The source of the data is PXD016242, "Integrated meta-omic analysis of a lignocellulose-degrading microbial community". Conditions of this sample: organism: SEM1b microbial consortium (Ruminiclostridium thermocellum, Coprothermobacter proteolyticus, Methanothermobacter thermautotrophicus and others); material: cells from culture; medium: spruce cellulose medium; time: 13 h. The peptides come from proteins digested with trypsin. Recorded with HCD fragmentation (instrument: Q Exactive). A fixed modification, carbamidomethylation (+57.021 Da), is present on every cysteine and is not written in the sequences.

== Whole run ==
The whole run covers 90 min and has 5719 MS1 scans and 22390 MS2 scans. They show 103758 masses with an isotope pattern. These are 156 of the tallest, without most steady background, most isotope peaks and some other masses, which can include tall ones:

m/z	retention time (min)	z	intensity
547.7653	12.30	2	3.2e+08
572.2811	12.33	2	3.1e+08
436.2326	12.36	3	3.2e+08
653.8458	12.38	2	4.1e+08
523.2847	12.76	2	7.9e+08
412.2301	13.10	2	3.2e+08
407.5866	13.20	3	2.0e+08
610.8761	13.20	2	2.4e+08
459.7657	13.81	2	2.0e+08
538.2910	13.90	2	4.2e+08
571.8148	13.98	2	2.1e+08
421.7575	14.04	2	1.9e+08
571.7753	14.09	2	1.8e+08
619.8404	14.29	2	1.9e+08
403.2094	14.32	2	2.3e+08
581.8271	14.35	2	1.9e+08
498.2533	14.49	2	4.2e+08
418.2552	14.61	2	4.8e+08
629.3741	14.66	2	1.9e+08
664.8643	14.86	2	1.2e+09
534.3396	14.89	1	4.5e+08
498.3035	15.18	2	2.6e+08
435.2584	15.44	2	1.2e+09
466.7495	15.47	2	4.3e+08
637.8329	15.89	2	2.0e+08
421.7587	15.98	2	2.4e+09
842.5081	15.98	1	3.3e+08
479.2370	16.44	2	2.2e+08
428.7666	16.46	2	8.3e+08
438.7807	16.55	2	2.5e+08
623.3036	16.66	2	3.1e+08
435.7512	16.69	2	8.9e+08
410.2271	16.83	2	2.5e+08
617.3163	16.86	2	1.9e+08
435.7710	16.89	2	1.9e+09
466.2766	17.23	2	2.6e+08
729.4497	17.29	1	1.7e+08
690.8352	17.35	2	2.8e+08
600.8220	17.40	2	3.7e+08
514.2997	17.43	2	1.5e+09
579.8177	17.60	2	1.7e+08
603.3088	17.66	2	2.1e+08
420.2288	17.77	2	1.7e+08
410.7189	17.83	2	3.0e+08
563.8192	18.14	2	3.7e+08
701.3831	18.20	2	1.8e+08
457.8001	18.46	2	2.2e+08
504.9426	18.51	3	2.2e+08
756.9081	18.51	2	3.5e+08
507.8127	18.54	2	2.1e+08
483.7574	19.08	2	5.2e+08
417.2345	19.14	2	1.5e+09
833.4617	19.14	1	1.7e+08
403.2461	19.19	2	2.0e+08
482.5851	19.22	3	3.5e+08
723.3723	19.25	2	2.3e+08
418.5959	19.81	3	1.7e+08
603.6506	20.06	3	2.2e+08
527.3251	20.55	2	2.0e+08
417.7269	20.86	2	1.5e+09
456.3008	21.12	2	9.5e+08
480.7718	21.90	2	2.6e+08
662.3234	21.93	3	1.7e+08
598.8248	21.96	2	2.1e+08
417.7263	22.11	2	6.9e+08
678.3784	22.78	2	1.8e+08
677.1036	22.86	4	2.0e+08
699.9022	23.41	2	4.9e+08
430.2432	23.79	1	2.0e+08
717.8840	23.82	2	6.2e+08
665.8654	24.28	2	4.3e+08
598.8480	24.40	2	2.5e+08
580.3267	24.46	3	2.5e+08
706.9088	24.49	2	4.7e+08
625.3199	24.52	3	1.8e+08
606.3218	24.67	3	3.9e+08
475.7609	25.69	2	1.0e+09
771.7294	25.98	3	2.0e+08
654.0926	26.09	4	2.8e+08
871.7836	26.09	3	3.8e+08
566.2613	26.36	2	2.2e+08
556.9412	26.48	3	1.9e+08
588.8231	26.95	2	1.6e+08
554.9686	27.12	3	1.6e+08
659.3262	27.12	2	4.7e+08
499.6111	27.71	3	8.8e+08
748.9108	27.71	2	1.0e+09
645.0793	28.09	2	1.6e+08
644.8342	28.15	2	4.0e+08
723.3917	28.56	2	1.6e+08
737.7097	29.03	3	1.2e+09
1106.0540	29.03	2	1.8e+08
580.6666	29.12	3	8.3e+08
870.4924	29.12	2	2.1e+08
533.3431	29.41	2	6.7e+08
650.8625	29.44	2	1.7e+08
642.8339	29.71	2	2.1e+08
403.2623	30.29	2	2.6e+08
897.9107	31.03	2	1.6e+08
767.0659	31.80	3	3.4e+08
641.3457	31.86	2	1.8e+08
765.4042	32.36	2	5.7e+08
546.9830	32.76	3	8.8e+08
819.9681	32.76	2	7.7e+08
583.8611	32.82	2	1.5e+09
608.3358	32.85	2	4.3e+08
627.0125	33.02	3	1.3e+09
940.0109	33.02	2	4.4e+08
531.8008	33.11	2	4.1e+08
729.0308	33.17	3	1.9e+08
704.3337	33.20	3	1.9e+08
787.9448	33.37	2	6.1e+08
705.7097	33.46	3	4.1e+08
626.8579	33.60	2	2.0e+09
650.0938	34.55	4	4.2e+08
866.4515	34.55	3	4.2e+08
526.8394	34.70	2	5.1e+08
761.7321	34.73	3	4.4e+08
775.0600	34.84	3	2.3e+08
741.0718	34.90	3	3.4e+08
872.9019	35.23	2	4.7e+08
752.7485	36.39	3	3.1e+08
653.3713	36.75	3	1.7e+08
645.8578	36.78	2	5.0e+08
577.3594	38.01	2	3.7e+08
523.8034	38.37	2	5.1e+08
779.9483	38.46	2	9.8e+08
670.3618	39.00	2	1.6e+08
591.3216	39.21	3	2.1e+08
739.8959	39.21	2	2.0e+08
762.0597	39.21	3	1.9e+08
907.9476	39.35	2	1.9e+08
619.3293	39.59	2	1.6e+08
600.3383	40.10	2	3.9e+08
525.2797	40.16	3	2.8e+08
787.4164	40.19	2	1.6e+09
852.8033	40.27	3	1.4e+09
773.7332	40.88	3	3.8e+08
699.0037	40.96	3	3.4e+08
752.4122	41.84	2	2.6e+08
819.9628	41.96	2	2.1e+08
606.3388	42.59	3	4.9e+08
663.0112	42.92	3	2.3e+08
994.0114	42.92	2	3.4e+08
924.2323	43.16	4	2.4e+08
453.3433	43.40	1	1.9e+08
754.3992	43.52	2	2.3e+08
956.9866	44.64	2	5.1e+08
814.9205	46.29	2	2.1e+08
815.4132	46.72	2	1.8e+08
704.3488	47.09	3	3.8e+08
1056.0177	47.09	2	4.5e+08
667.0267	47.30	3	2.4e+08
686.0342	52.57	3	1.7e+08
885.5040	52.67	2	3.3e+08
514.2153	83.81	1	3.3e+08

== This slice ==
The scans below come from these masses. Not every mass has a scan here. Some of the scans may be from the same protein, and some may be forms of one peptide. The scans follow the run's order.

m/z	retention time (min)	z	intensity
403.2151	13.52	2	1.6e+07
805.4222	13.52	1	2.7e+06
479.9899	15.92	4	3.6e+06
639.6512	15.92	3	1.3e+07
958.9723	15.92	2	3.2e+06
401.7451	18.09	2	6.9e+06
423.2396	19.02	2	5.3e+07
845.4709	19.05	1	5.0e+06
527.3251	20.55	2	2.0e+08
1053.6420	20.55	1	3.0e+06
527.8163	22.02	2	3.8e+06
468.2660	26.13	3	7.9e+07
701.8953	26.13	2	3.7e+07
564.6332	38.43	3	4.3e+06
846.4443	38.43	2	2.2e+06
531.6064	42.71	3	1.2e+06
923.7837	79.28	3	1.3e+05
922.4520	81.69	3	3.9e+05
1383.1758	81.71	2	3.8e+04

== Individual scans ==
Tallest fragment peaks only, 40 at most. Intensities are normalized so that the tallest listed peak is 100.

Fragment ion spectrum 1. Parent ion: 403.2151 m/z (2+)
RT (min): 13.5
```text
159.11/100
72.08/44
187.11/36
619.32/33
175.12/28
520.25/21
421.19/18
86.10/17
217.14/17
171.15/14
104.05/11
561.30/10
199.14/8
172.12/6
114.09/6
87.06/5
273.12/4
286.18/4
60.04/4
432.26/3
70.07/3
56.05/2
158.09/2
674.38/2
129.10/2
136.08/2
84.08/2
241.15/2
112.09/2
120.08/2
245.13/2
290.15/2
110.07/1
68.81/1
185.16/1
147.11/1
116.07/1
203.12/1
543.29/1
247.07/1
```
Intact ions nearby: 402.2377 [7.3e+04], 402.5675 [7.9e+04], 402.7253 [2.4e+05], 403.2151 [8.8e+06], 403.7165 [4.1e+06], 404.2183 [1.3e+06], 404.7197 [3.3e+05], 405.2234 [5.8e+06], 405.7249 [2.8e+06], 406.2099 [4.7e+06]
Best hit: SVVVMDR
ID confidence: near certain, 99%
Peak identities:
```text
159.11/100 (a2)
72.08/44 (V immonium)
187.11/36 (b2)
619.32/33 (y5)
175.12/28 (y1)
520.25/21 (y4)
421.19/18 (y3)
86.10/17 (none)
217.14/17 (none)
171.15/14 (internal-VV-CO)
104.05/11 (M immonium)
561.30/10 (none)
199.14/8 (internal-VV)
172.12/6 (none)
114.09/6 (none)
87.06/5 (none)
273.12/4 (y2-NH3)
286.18/4 (b3)
60.04/4 (a1)
432.26/3 (none)
70.07/3 (none)
56.05/2 (none)
158.09/2 (y1-NH3)
674.38/2 (none)
129.10/2 (none)
136.08/2 (none)
84.08/2 (none)
241.15/2 (none)
112.09/2 (R-NH3 immonium)
120.08/2 (none)
245.13/2 (none)
290.15/2 (y2)
110.07/1 (none)
68.81/1 (none)
185.16/1 (none)
147.11/1 (none)
116.07/1 (none)
203.12/1 (none)
543.29/1 (none)
247.07/1 (internal-MD)
```

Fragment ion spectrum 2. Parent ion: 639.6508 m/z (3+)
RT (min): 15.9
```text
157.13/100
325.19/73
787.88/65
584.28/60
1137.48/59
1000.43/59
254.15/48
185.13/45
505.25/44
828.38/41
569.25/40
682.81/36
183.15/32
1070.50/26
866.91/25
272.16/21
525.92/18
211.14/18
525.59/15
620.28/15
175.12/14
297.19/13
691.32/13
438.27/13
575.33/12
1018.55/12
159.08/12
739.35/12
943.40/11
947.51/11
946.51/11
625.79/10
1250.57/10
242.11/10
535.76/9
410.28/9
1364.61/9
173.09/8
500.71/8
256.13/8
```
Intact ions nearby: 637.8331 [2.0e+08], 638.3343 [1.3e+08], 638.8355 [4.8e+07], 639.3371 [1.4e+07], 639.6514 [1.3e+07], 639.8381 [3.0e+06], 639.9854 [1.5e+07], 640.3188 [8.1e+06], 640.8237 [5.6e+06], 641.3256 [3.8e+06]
Best hit: ALSAPINIHGDHADAMGAR
ID confidence: near certain, 99%
Peak identities:
```text
157.13/100 (a2)
325.19/73 (b4-H2O)
787.88/65 (y15(2+))
584.28/60 (none)
1137.48/59 (y11)
1000.43/59 (y10)
254.15/48 (b3-H2O)
185.13/45 (b2)
505.25/44 (y5)
828.38/41 (y8)
569.25/40 (y11(2+))
682.81/36 (y13(2+))
183.15/32 (internal-PI-CO)
1070.50/26 (none)
866.91/25 (y17(2+))
272.16/21 (b3)
525.92/18 (none)
211.14/18 (internal-PI)
525.59/15 (none)
620.28/15 (y6)
175.12/14 (y1)
297.19/13 (none)
691.32/13 (y7)
438.27/13 (internal-PINI)
575.33/12 (internal-PINIH)
1018.55/12 (none)
159.08/12 (internal-SA)
739.35/12 (y14(2+))
943.40/11 (y9)
947.51/11 (none)
946.51/11 (none)
625.79/10 (y12(2+))
1250.57/10 (y12)
242.11/10 (none)
535.76/9 (none)
410.28/9 (none)
1364.61/9 (y13)
173.09/8 (none)
500.71/8 (y10(2+))
256.13/8 (internal-SAP)
```

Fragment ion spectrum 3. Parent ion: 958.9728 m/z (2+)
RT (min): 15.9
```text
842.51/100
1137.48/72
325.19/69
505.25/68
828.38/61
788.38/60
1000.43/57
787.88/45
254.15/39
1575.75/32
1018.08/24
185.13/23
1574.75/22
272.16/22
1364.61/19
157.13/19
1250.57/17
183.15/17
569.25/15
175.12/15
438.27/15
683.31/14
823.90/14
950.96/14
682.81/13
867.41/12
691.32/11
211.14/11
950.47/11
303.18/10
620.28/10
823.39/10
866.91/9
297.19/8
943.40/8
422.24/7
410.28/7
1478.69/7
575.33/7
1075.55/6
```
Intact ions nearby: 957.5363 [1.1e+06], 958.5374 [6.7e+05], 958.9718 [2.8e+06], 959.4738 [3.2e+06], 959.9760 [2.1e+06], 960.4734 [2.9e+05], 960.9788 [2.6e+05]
The same neutral mass as scan 2, in a different charge state and at about the same time. Shared peaks include scan 2's y10, y11, y11(2+), y12, y13, y13(2+), y15(2+) and y17(2+).
Best hit: ALSAPINIHGDHADAMGAR
ID confidence: near certain, 99%
Peak identities:
```text
842.51/100 (none)
1137.48/72 (y11)
325.19/69 (b4-H2O)
505.25/68 (y5)
828.38/61 (y8)
788.38/60 (y15(2+)+i)
1000.43/57 (y10)
787.88/45 (y15(2+))
254.15/39 (b3-H2O)
1575.75/32 (y15+i)
1018.08/24 (none)
185.13/23 (b2)
1574.75/22 (y15)
272.16/22 (b3)
1364.61/19 (y13)
157.13/19 (a2)
1250.57/17 (y12)
183.15/17 (internal-PI-CO)
569.25/15 (y11(2+))
175.12/15 (y1)
438.27/15 (internal-PINI)
683.31/14 (y13(2+)+i)
823.90/14 (y16(2+)+i)
950.96/14 (p-NH3(2+)+i)
682.81/13 (y13(2+))
867.41/12 (y17(2+)+i)
691.32/11 (y7)
211.14/11 (internal-PI)
950.47/11 (p-NH3(2+))
303.18/10 (y3)
620.28/10 (y6)
823.39/10 (y16(2+))
866.91/9 (y17(2+))
297.19/8 (none)
943.40/8 (y9)
422.24/7 (b5-H2O)
410.28/7 (none)
1478.69/7 (none)
575.33/7 (internal-PINIH)
1075.55/6 (none)
```

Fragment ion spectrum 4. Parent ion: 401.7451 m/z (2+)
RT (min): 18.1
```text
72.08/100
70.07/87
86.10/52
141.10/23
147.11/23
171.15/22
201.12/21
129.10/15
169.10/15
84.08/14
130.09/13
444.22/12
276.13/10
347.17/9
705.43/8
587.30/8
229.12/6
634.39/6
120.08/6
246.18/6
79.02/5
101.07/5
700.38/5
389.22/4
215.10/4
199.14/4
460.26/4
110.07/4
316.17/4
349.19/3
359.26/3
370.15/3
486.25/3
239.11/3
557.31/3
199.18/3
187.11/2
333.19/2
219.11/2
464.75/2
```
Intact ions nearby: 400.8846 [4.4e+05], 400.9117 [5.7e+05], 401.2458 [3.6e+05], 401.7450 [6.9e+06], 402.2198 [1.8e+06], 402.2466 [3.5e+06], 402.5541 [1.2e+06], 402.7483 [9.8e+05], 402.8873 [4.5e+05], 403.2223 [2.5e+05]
Best hit: PAFQIVK
ID confidence: likely, 80%
Lower-ranked matches: KM(ox)AIPVK (long shot, 10%)
The evidence is split between these peptides.
Peak identities under the best match:
```text
72.08/100 (V immonium)
70.07/87 (P immonium)
86.10/52 (L/I immonium)
141.10/23 (a2)
147.11/23 (y1)
171.15/22 (none)
201.12/21 (none)
129.10/15 (y1-H2O)
169.10/15 (b2)
84.08/14 (K-NH3 immonium)
130.09/13 (y1-NH3)
444.22/12 (b4)
276.13/10 (internal-FQ)
347.17/9 (internal-AFQ)
705.43/8 (y6)
587.30/8 (none)
229.12/6 (none)
634.39/6 (y5)
120.08/6 (F immonium)
246.18/6 (y2)
79.02/5 (none)
101.07/5 (Q immonium)
700.38/5 (none)
389.22/4 (internal-FQI)
215.10/4 (none)
199.14/4 (none)
460.26/4 (internal-AFQI)
110.07/4 (none)
316.17/4 (b3)
349.19/3 (none)
359.26/3 (y3)
370.15/3 (none)
486.25/3 (none)
239.11/3 (none)
557.31/3 (b5)
199.18/3 (none)
187.11/2 (none)
333.19/2 (none)
219.11/2 (internal-AF)
464.75/2 (none)
```

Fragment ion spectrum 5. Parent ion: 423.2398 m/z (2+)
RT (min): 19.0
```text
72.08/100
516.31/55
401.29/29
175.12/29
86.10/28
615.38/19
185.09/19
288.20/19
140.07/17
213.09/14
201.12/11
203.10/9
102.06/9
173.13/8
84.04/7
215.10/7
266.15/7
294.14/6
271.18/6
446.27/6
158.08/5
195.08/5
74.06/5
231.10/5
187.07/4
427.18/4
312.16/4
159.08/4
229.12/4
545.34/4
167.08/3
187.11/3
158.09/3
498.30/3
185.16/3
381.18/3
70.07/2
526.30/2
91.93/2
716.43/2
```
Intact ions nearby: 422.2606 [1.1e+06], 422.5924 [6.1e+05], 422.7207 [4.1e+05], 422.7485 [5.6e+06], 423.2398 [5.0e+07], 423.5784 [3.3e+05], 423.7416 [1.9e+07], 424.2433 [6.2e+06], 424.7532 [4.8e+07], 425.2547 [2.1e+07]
Best hit: ETVDLLR
ID confidence: near certain, 98%
Peak identities:
```text
72.08/100 (V immonium)
516.31/55 (y4)
401.29/29 (y3)
175.12/29 (y1)
86.10/28 (L/I immonium)
615.38/19 (y5)
185.09/19 (none)
288.20/19 (y2)
140.07/17 (none)
213.09/14 (b2-H2O)
201.12/11 (internal-TV)
203.10/9 (a2)
102.06/9 (a1)
173.13/8 (internal-TV-CO)
84.04/7 (E-H2O immonium)
215.10/7 (internal-VD)
266.15/7 (none)
294.14/6 (none)
271.18/6 (y2-NH3)
446.27/6 (none)
158.08/5 (none)
195.08/5 (none)
74.06/5 (T immonium)
231.10/5 (b2)
187.07/4 (none)
427.18/4 (b4-H2O)
312.16/4 (b3-H2O)
159.08/4 (none)
229.12/4 (internal-DL)
545.34/4 (none)
167.08/3 (none)
187.11/3 (internal-VD-CO)
158.09/3 (y1-NH3)
498.30/3 (y4-H2O)
185.16/3 (none)
381.18/3 (none)
70.07/2 (none)
526.30/2 (none)
91.93/2 (none)
716.43/2 (y6)
```

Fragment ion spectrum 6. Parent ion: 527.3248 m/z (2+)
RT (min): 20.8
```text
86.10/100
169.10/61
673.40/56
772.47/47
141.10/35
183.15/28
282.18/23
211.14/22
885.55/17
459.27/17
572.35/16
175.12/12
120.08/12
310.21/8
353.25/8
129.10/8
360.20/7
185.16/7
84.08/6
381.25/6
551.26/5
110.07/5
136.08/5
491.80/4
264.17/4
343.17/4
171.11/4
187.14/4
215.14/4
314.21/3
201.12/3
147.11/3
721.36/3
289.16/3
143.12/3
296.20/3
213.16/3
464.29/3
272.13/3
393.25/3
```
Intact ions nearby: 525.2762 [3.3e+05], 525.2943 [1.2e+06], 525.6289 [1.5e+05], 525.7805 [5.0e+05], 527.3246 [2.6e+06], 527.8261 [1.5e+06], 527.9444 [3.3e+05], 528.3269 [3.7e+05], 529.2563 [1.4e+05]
Best hit: APIVTIVANR
ID confidence: near certain, 99%
Peak identities:
```text
86.10/100 (L/I immonium)
169.10/61 (b2)
673.40/56 (y6)
772.47/47 (y7)
141.10/35 (a2)
183.15/28 (internal-PI-CO)
282.18/23 (b3)
211.14/22 (internal-PI)
885.55/17 (y8)
459.27/17 (y4)
572.35/16 (y5)
175.12/12 (y1)
120.08/12 (none)
310.21/8 (internal-PIV)
353.25/8 (a4)
129.10/8 (none)
360.20/7 (y3)
185.16/7 (internal-IV-CO)
84.08/6 (none)
381.25/6 (b4)
551.26/5 (none)
110.07/5 (none)
136.08/5 (none)
491.80/4 (y9(2+))
264.17/4 (b3-H2O)
343.17/4 (y3-NH3)
171.11/4 (internal-VA)
187.14/4 (internal-TI-CO)
215.14/4 (internal-TI)
314.21/3 (internal-IVT)
201.12/3 (internal-VT)
147.11/3 (none)
721.36/3 (none)
289.16/3 (y2)
143.12/3 (internal-VA-CO)
296.20/3 (internal-IVT-H2O)
213.16/3 (internal-IV)
464.29/3 (b5-H2O)
272.13/3 (y2-NH3)
393.25/3 (none)
```

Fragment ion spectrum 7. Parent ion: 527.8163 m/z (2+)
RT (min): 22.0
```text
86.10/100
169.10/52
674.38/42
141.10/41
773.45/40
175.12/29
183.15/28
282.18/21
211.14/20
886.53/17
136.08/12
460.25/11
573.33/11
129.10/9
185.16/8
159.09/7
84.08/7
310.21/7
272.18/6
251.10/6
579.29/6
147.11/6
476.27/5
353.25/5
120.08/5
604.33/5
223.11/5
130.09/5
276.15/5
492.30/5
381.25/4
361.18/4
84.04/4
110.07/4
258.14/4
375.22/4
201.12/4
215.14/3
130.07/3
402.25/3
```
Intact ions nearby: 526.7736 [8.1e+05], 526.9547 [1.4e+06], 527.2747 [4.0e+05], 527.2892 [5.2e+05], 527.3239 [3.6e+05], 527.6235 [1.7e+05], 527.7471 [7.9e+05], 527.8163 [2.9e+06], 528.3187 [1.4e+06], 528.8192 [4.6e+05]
Compared with scan 6, the neutral mass is about 0.98 Da heavier. The peaks in common include that scan's b2, b3, b4 and y1. Moved by the same mass: scan 6's y3 to 361.18, y4 to 460.25, y5 to 573.33, y6 to 674.38, y7 to 773.45.
Best hit: APIVTIVAN(deam)R
ID confidence: near certain, 98%
Peak identities:
```text
86.10/100 (L/I immonium)
169.10/52 (b2)
674.38/42 (y6)
141.10/41 (a2)
773.45/40 (y7)
175.12/29 (y1)
183.15/28 (internal-PI-CO)
282.18/21 (b3)
211.14/20 (internal-PI)
886.53/17 (y8)
136.08/12 (none)
460.25/11 (y4)
573.33/11 (y5)
129.10/9 (none)
185.16/8 (none)
159.09/7 (none)
84.08/7 (none)
310.21/7 (internal-PIV)
272.18/6 (none)
251.10/6 (none)
579.29/6 (none)
147.11/6 (none)
476.27/5 (none)
353.25/5 (a4)
120.08/5 (none)
604.33/5 (none)
223.11/5 (none)
130.09/5 (none)
276.15/5 (none)
492.30/5 (y9(2+))
381.25/4 (b4)
361.18/4 (y3)
84.04/4 (none)
110.07/4 (none)
258.14/4 (none)
375.22/4 (none)
201.12/4 (internal-VT)
215.14/3 (internal-TI)
130.07/3 (none)
402.25/3 (none)
```

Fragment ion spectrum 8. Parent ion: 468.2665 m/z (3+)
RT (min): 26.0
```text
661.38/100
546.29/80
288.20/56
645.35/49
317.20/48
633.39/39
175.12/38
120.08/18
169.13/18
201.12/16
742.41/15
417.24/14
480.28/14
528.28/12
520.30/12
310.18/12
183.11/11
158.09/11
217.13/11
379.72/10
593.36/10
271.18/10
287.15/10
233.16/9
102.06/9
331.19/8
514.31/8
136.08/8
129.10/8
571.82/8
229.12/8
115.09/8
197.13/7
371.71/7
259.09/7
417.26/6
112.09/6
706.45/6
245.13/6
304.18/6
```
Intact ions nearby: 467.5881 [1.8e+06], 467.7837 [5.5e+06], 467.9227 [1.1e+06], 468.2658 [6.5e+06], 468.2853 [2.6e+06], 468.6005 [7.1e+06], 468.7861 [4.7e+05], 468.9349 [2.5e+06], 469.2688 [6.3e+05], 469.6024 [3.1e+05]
Best hit: LFRPFPVEEIR
ID confidence: near certain, 99%
Peak identities:
```text
661.38/100 (b5)
546.29/80 (y4)
288.20/56 (y2)
645.35/49 (y5)
317.20/48 (none)
633.39/39 (a5)
175.12/38 (y1)
120.08/18 (F immonium)
169.13/18 (internal-PV-CO)
201.12/16 (internal-VE-CO)
742.41/15 (y6)
417.24/14 (y3)
480.28/14 (none)
528.28/12 (y4-H2O)
520.30/12 (none)
310.18/12 (none)
183.11/11 (none)
158.09/11 (y1-NH3)
217.13/11 (internal-PF-CO)
379.72/10 (b6(2+))
593.36/10 (none)
271.18/10 (y2-NH3)
287.15/10 (none)
233.16/9 (a2)
102.06/9 (E immonium)
331.19/8 (b5(2+))
514.31/8 (b4)
136.08/8 (none)
129.10/8 (none)
571.82/8 (y9(2+))
229.12/8 (internal-VE)
115.09/8 (none)
197.13/7 (internal-PV)
371.71/7 (y6(2+))
259.09/7 (internal-EE)
417.26/6 (b3)
112.09/6 (R-NH3 immonium)
706.45/6 (none)
245.13/6 (internal-PF)
304.18/6 (internal-FR)
```

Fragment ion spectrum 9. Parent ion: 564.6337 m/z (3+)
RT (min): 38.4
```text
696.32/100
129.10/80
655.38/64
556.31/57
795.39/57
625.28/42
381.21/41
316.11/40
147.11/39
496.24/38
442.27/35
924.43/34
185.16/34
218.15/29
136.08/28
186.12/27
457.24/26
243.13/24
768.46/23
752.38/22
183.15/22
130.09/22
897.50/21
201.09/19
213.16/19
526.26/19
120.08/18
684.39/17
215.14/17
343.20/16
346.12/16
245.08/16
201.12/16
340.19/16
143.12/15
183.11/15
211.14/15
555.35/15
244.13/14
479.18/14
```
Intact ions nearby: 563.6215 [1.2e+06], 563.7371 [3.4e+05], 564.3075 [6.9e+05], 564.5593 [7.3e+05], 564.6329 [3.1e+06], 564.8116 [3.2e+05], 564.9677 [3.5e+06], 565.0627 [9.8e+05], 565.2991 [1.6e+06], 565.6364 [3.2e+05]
Best hit: NVKDVVLEVAEDYAK
ID confidence: near certain, 99%
Peak identities:
```text
696.32/100 (y6)
129.10/80 (y1-H2O)
655.38/64 (b6)
556.31/57 (b5)
795.39/57 (y7)
625.28/42 (y5)
381.21/41 (y3)
316.11/40 (internal-AED)
147.11/39 (y1)
496.24/38 (y4)
442.27/35 (internal-VKDV)
924.43/34 (y8)
185.16/34 (internal-VL-CO)
218.15/29 (y2)
136.08/28 (Y immonium)
186.12/27 (a2)
457.24/26 (b4)
243.13/24 (internal-LE)
768.46/23 (b7)
752.38/22 (none)
183.15/22 (none)
130.09/22 (y1-NH3)
897.50/21 (b8)
201.09/19 (internal-AE)
213.16/19 (internal-VL)
526.26/19 (none)
120.08/18 (none)
684.39/17 (none)
215.14/17 (internal-LE-CO)
343.20/16 (internal-VKD)
346.12/16 (none)
245.08/16 (internal-ED)
201.12/16 (y2-NH3)
340.19/16 (none)
143.12/15 (none)
183.11/15 (none)
211.14/15 (none)
555.35/15 (none)
244.13/14 (internal-KD)
479.18/14 (internal-AEDY)
```

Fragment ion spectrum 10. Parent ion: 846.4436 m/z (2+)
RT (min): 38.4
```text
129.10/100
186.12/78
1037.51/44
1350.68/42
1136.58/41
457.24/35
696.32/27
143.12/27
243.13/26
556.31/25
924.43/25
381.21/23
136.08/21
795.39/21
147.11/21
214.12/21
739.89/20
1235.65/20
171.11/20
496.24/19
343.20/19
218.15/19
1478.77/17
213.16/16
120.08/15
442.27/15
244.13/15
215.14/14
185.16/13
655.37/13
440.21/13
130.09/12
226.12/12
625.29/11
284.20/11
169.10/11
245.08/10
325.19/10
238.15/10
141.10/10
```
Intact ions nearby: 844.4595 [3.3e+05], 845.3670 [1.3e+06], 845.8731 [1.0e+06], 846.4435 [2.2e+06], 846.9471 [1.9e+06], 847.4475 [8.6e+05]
Same neutral mass as scan 9, in a different charge state and at about the same time. The peaks in common include scan 9's y1, y2, y3, y4, y5, y6, y7 and y8.
Best hit: NVKDVVLEVAEDYAK
ID confidence: near certain, 99%
Peak identities:
```text
129.10/100 (y1-H2O)
186.12/78 (a2)
1037.51/44 (y9)
1350.68/42 (y12)
1136.58/41 (y10)
457.24/35 (b4)
696.32/27 (y6)
143.12/27 (internal-VA-CO)
243.13/26 (internal-LE)
556.31/25 (b5)
924.43/25 (y8)
381.21/23 (y3)
136.08/21 (Y immonium)
795.39/21 (y7)
147.11/21 (y1)
214.12/21 (b2)
739.89/20 (y13(2+))
1235.65/20 (y11)
171.11/20 (internal-VA)
496.24/19 (y4)
343.20/19 (internal-VKD)
218.15/19 (y2)
1478.77/17 (y13)
213.16/16 (internal-VL)
120.08/15 (none)
442.27/15 (internal-VKDV)
244.13/15 (internal-KD)
215.14/14 (internal-LE-CO)
185.16/13 (internal-VL-CO)
655.37/13 (b6)
440.21/13 (b4-NH3)
130.09/12 (y1-NH3)
226.12/12 (none)
625.29/11 (y5)
284.20/11 (none)
169.10/11 (none)
245.08/10 (internal-ED)
325.19/10 (b3-NH3)
238.15/10 (none)
141.10/10 (none)
```

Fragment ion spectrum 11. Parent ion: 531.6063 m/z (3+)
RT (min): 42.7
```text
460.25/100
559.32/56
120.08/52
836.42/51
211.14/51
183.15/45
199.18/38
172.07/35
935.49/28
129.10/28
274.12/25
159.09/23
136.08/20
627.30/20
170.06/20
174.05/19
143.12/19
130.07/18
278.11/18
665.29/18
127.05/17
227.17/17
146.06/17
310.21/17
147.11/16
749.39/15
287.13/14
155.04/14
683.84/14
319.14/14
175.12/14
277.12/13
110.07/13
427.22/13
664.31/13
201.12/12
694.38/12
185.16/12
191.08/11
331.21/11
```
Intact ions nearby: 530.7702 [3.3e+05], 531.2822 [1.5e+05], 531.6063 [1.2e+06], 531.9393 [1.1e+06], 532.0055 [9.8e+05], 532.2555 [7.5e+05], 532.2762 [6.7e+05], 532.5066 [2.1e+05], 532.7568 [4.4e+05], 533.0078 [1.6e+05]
Best hit: GNFEPLVSW(kyn)VGVRE
ID confidence: very likely, 90%
Peak identities:
```text
460.25/100 (y4)
559.32/56 (y5)
120.08/52 (F immonium)
836.42/51 (y7)
211.14/51 (internal-PL)
183.15/45 (internal-PL-CO)
199.18/38 (none)
172.07/35 (b2)
935.49/28 (y8)
129.10/28 (none)
274.12/25 (none)
159.09/23 (W immonium)
136.08/20 (none)
627.30/20 (none)
170.06/20 (none)
174.05/19 (none)
143.12/19 (none)
130.07/18 (none)
278.11/18 (internal-SW(kyn))
665.29/18 (none)
127.05/17 (none)
227.17/17 (none)
146.06/17 (none)
310.21/17 (internal-PLV)
147.11/16 (none)
749.39/15 (y6)
287.13/14 (y2-NH3)
155.04/14 (b2-NH3)
683.84/14 (none)
319.14/14 (b3)
175.12/14 (none)
277.12/13 (internal-FE)
110.07/13 (none)
427.22/13 (none)
664.31/13 (none)
201.12/12 (none)
694.38/12 (none)
185.16/12 (none)
191.08/11 (none)
331.21/11 (none)
```

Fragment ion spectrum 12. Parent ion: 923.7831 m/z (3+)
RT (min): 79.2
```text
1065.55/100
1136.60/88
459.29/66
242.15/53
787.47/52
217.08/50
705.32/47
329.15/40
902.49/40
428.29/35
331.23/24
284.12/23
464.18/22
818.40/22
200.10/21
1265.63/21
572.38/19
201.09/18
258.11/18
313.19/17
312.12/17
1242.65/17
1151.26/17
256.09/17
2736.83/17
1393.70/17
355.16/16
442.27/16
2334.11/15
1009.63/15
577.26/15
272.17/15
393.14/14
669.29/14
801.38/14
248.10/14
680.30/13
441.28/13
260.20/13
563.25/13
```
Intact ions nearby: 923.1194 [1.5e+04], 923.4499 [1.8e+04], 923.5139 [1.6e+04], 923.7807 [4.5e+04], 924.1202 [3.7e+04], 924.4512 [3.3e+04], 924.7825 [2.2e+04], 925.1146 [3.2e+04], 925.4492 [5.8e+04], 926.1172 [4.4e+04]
Best hit: DTGW(kyn)LQLWAETAQEAYDNTIQAIK
ID confidence: very likely, 90%
Peak identities:
```text
1065.55/100 (y9)
1136.60/88 (y10)
459.29/66 (y4)
242.15/53 (internal-LQ)
787.47/52 (y7)
217.08/50 (b2)
705.32/47 (b6)
329.15/40 (internal-AQE)
902.49/40 (y8)
428.29/35 (none)
331.23/24 (y3)
284.12/23 (none)
464.18/22 (b4)
818.40/22 (b7)
200.10/21 (internal-AQ)
1265.63/21 (y11)
572.38/19 (y5)
201.09/18 (internal-AE)
258.11/18 (internal-QE)
313.19/17 (internal-IQA)
312.12/17 (none)
1242.65/17 (none)
1151.26/17 (none)
256.09/17 (b3-H2O)
2736.83/17 (none)
1393.70/17 (y12)
355.16/16 (none)
442.27/16 (y4-NH3)
2334.11/15 (none)
1009.63/15 (none)
577.26/15 (b5)
272.17/15 (none)
393.14/14 (internal-YDN)
669.29/14 (none)
801.38/14 (b7-NH3)
248.10/14 (internal-GW(kyn))
680.30/13 (none)
441.28/13 (y4-H2O)
260.20/13 (y2)
563.25/13 (none)
```

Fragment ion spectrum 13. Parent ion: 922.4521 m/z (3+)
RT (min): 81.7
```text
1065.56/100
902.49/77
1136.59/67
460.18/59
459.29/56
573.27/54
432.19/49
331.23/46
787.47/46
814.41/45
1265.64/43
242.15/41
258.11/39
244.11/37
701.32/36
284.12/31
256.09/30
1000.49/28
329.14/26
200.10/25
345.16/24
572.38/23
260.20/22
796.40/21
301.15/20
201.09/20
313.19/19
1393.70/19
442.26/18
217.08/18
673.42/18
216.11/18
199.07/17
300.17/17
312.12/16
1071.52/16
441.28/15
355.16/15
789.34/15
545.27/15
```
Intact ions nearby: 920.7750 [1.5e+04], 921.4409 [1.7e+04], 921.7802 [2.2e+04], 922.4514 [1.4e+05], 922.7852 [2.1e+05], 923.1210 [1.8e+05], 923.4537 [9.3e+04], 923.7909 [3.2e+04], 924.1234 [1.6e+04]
Relative to scan 12, the neutral mass is about 3.99 Da lighter. The peaks in common include that scan's y4, y5, y7, y8, y9, y10, y11 and y12. Shifted by that mass: scan 12's b4 to 460.18, b5 to 573.27, b6 to 701.32, b7 to 814.41.
Best hit: DTGWLQLWAETAQEAYDNTIQAIK
ID confidence: near certain, 99%
Peak identities:
```text
1065.56/100 (y9)
902.49/77 (y8)
1136.59/67 (y10)
460.18/59 (b4)
459.29/56 (y4)
573.27/54 (b5)
432.19/49 (a4)
331.23/46 (y3)
787.47/46 (y7)
814.41/45 (b7)
1265.64/43 (y11)
242.15/41 (internal-LQ)
258.11/39 (internal-QE)
244.11/37 (internal-GW)
701.32/36 (b6)
284.12/31 (none)
256.09/30 (b3-H2O)
1000.49/28 (b8)
329.14/26 (internal-AQE)
200.10/25 (internal-AQ)
345.16/24 (internal-TGW)
572.38/23 (y5)
260.20/22 (y2)
796.40/21 (b7-H2O)
301.15/20 (internal-TAQ)
201.09/20 (internal-AE)
313.19/19 (internal-IQA)
1393.70/19 (y12)
442.26/18 (y4-NH3)
217.08/18 (b2)
673.42/18 (y6)
216.11/18 (internal-GW-CO)
199.07/17 (b2-H2O)
300.17/17 (internal-WL)
312.12/16 (none)
1071.52/16 (b9)
441.28/15 (y4-H2O)
355.16/15 (none)
789.34/15 (none)
545.27/15 (a5)
```

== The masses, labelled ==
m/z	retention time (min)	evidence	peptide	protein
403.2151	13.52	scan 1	SVVVMDR	Pyruvate synthase subunit PorA (Pyruvate oxidoreductasealpha chain) (POR) (Pyruvic-ferredoxin oxidoreductase subunit alpha) (B5Y9Q8)
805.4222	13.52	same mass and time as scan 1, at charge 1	SVVVMDR	Pyruvate synthase subunit PorA (Pyruvate oxidoreductasealpha chain) (POR) (Pyruvic-ferredoxin oxidoreductase subunit alpha) (B5Y9Q8)
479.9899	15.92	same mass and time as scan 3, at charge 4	ALSAPINIHGDHADAMGAR	Pyruvate synthase subunit PorA (Pyruvate oxidoreductasealpha chain) (POR) (Pyruvic-ferredoxin oxidoreductase subunit alpha) (B5Y9Q8)
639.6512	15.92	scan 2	ALSAPINIHGDHADAMGAR	Pyruvate synthase subunit PorA (Pyruvate oxidoreductasealpha chain) (POR) (Pyruvic-ferredoxin oxidoreductase subunit alpha) (B5Y9Q8)
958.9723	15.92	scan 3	ALSAPINIHGDHADAMGAR	Pyruvate synthase subunit PorA (Pyruvate oxidoreductasealpha chain) (POR) (Pyruvic-ferredoxin oxidoreductase subunit alpha) (B5Y9Q8)
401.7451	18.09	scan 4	PAFQIVK (uncertain)	-
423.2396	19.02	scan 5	ETVDLLR	Pyruvate synthase subunit PorA (Pyruvate oxidoreductasealpha chain) (POR) (Pyruvic-ferredoxin oxidoreductase subunit alpha) (B5Y9Q8)
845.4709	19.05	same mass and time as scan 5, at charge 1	ETVDLLR	Pyruvate synthase subunit PorA (Pyruvate oxidoreductasealpha chain) (POR) (Pyruvic-ferredoxin oxidoreductase subunit alpha) (B5Y9Q8)
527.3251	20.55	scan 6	APIVTIVANR	Pyruvate synthase subunit PorA (Pyruvate oxidoreductasealpha chain) (POR) (Pyruvic-ferredoxin oxidoreductase subunit alpha) (B5Y9Q8)
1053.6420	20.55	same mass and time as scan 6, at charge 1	APIVTIVANR	Pyruvate synthase subunit PorA (Pyruvate oxidoreductasealpha chain) (POR) (Pyruvic-ferredoxin oxidoreductase subunit alpha) (B5Y9Q8)
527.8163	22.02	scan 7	APIVTIVAN(deam)R	Pyruvate synthase subunit PorA (Pyruvate oxidoreductasealpha chain) (POR) (Pyruvic-ferredoxin oxidoreductase subunit alpha) (B5Y9Q8)
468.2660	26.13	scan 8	LFRPFPVEEIR	Pyruvate synthase subunit PorA (Pyruvate oxidoreductasealpha chain) (POR) (Pyruvic-ferredoxin oxidoreductase subunit alpha) (B5Y9Q8)
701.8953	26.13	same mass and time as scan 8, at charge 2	LFRPFPVEEIR	Pyruvate synthase subunit PorA (Pyruvate oxidoreductasealpha chain) (POR) (Pyruvic-ferredoxin oxidoreductase subunit alpha) (B5Y9Q8)
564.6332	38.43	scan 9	NVKDVVLEVAEDYAK	Pyruvate synthase subunit PorA (Pyruvate oxidoreductasealpha chain) (POR) (Pyruvic-ferredoxin oxidoreductase subunit alpha) (B5Y9Q8)
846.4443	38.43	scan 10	NVKDVVLEVAEDYAK	Pyruvate synthase subunit PorA (Pyruvate oxidoreductasealpha chain) (POR) (Pyruvic-ferredoxin oxidoreductase subunit alpha) (B5Y9Q8)
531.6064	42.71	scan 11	GNFEPLVSW(kyn)VGVRE	Pyruvate synthase subunit PorA (Pyruvate oxidoreductasealpha chain) (POR) (Pyruvic-ferredoxin oxidoreductase subunit alpha) (B5Y9Q8)
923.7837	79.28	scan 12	DTGW(kyn)LQLWAETAQEAYDNTIQAIK	Pyruvate synthase subunit PorA (Pyruvate oxidoreductasealpha chain) (POR) (Pyruvic-ferredoxin oxidoreductase subunit alpha) (B5Y9Q8)
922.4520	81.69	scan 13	DTGWLQLWAETAQEAYDNTIQAIK	Pyruvate synthase subunit PorA (Pyruvate oxidoreductasealpha chain) (POR) (Pyruvic-ferredoxin oxidoreductase subunit alpha) (B5Y9Q8)
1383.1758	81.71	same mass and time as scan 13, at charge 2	DTGWLQLWAETAQEAYDNTIQAIK	Pyruvate synthase subunit PorA (Pyruvate oxidoreductasealpha chain) (POR) (Pyruvic-ferredoxin oxidoreductase subunit alpha) (B5Y9Q8)

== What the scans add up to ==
- Scans 1, 2, 3, 5, 6, 7, 8, 9, 10, 11, 12 and 13: 8 peptides of Pyruvate synthase subunit PorA (Pyruvate oxidoreductasealpha chain) (POR) (Pyruvic-ferredoxin oxidoreductase subunit alpha) (COPRO5265_1197, B5Y9Q8, Coprothermobacter proteolyticus). These scans cover residues 98-150, 230-244, 277-283, 296-306, 314-320 and 379-392 of its 392 residues.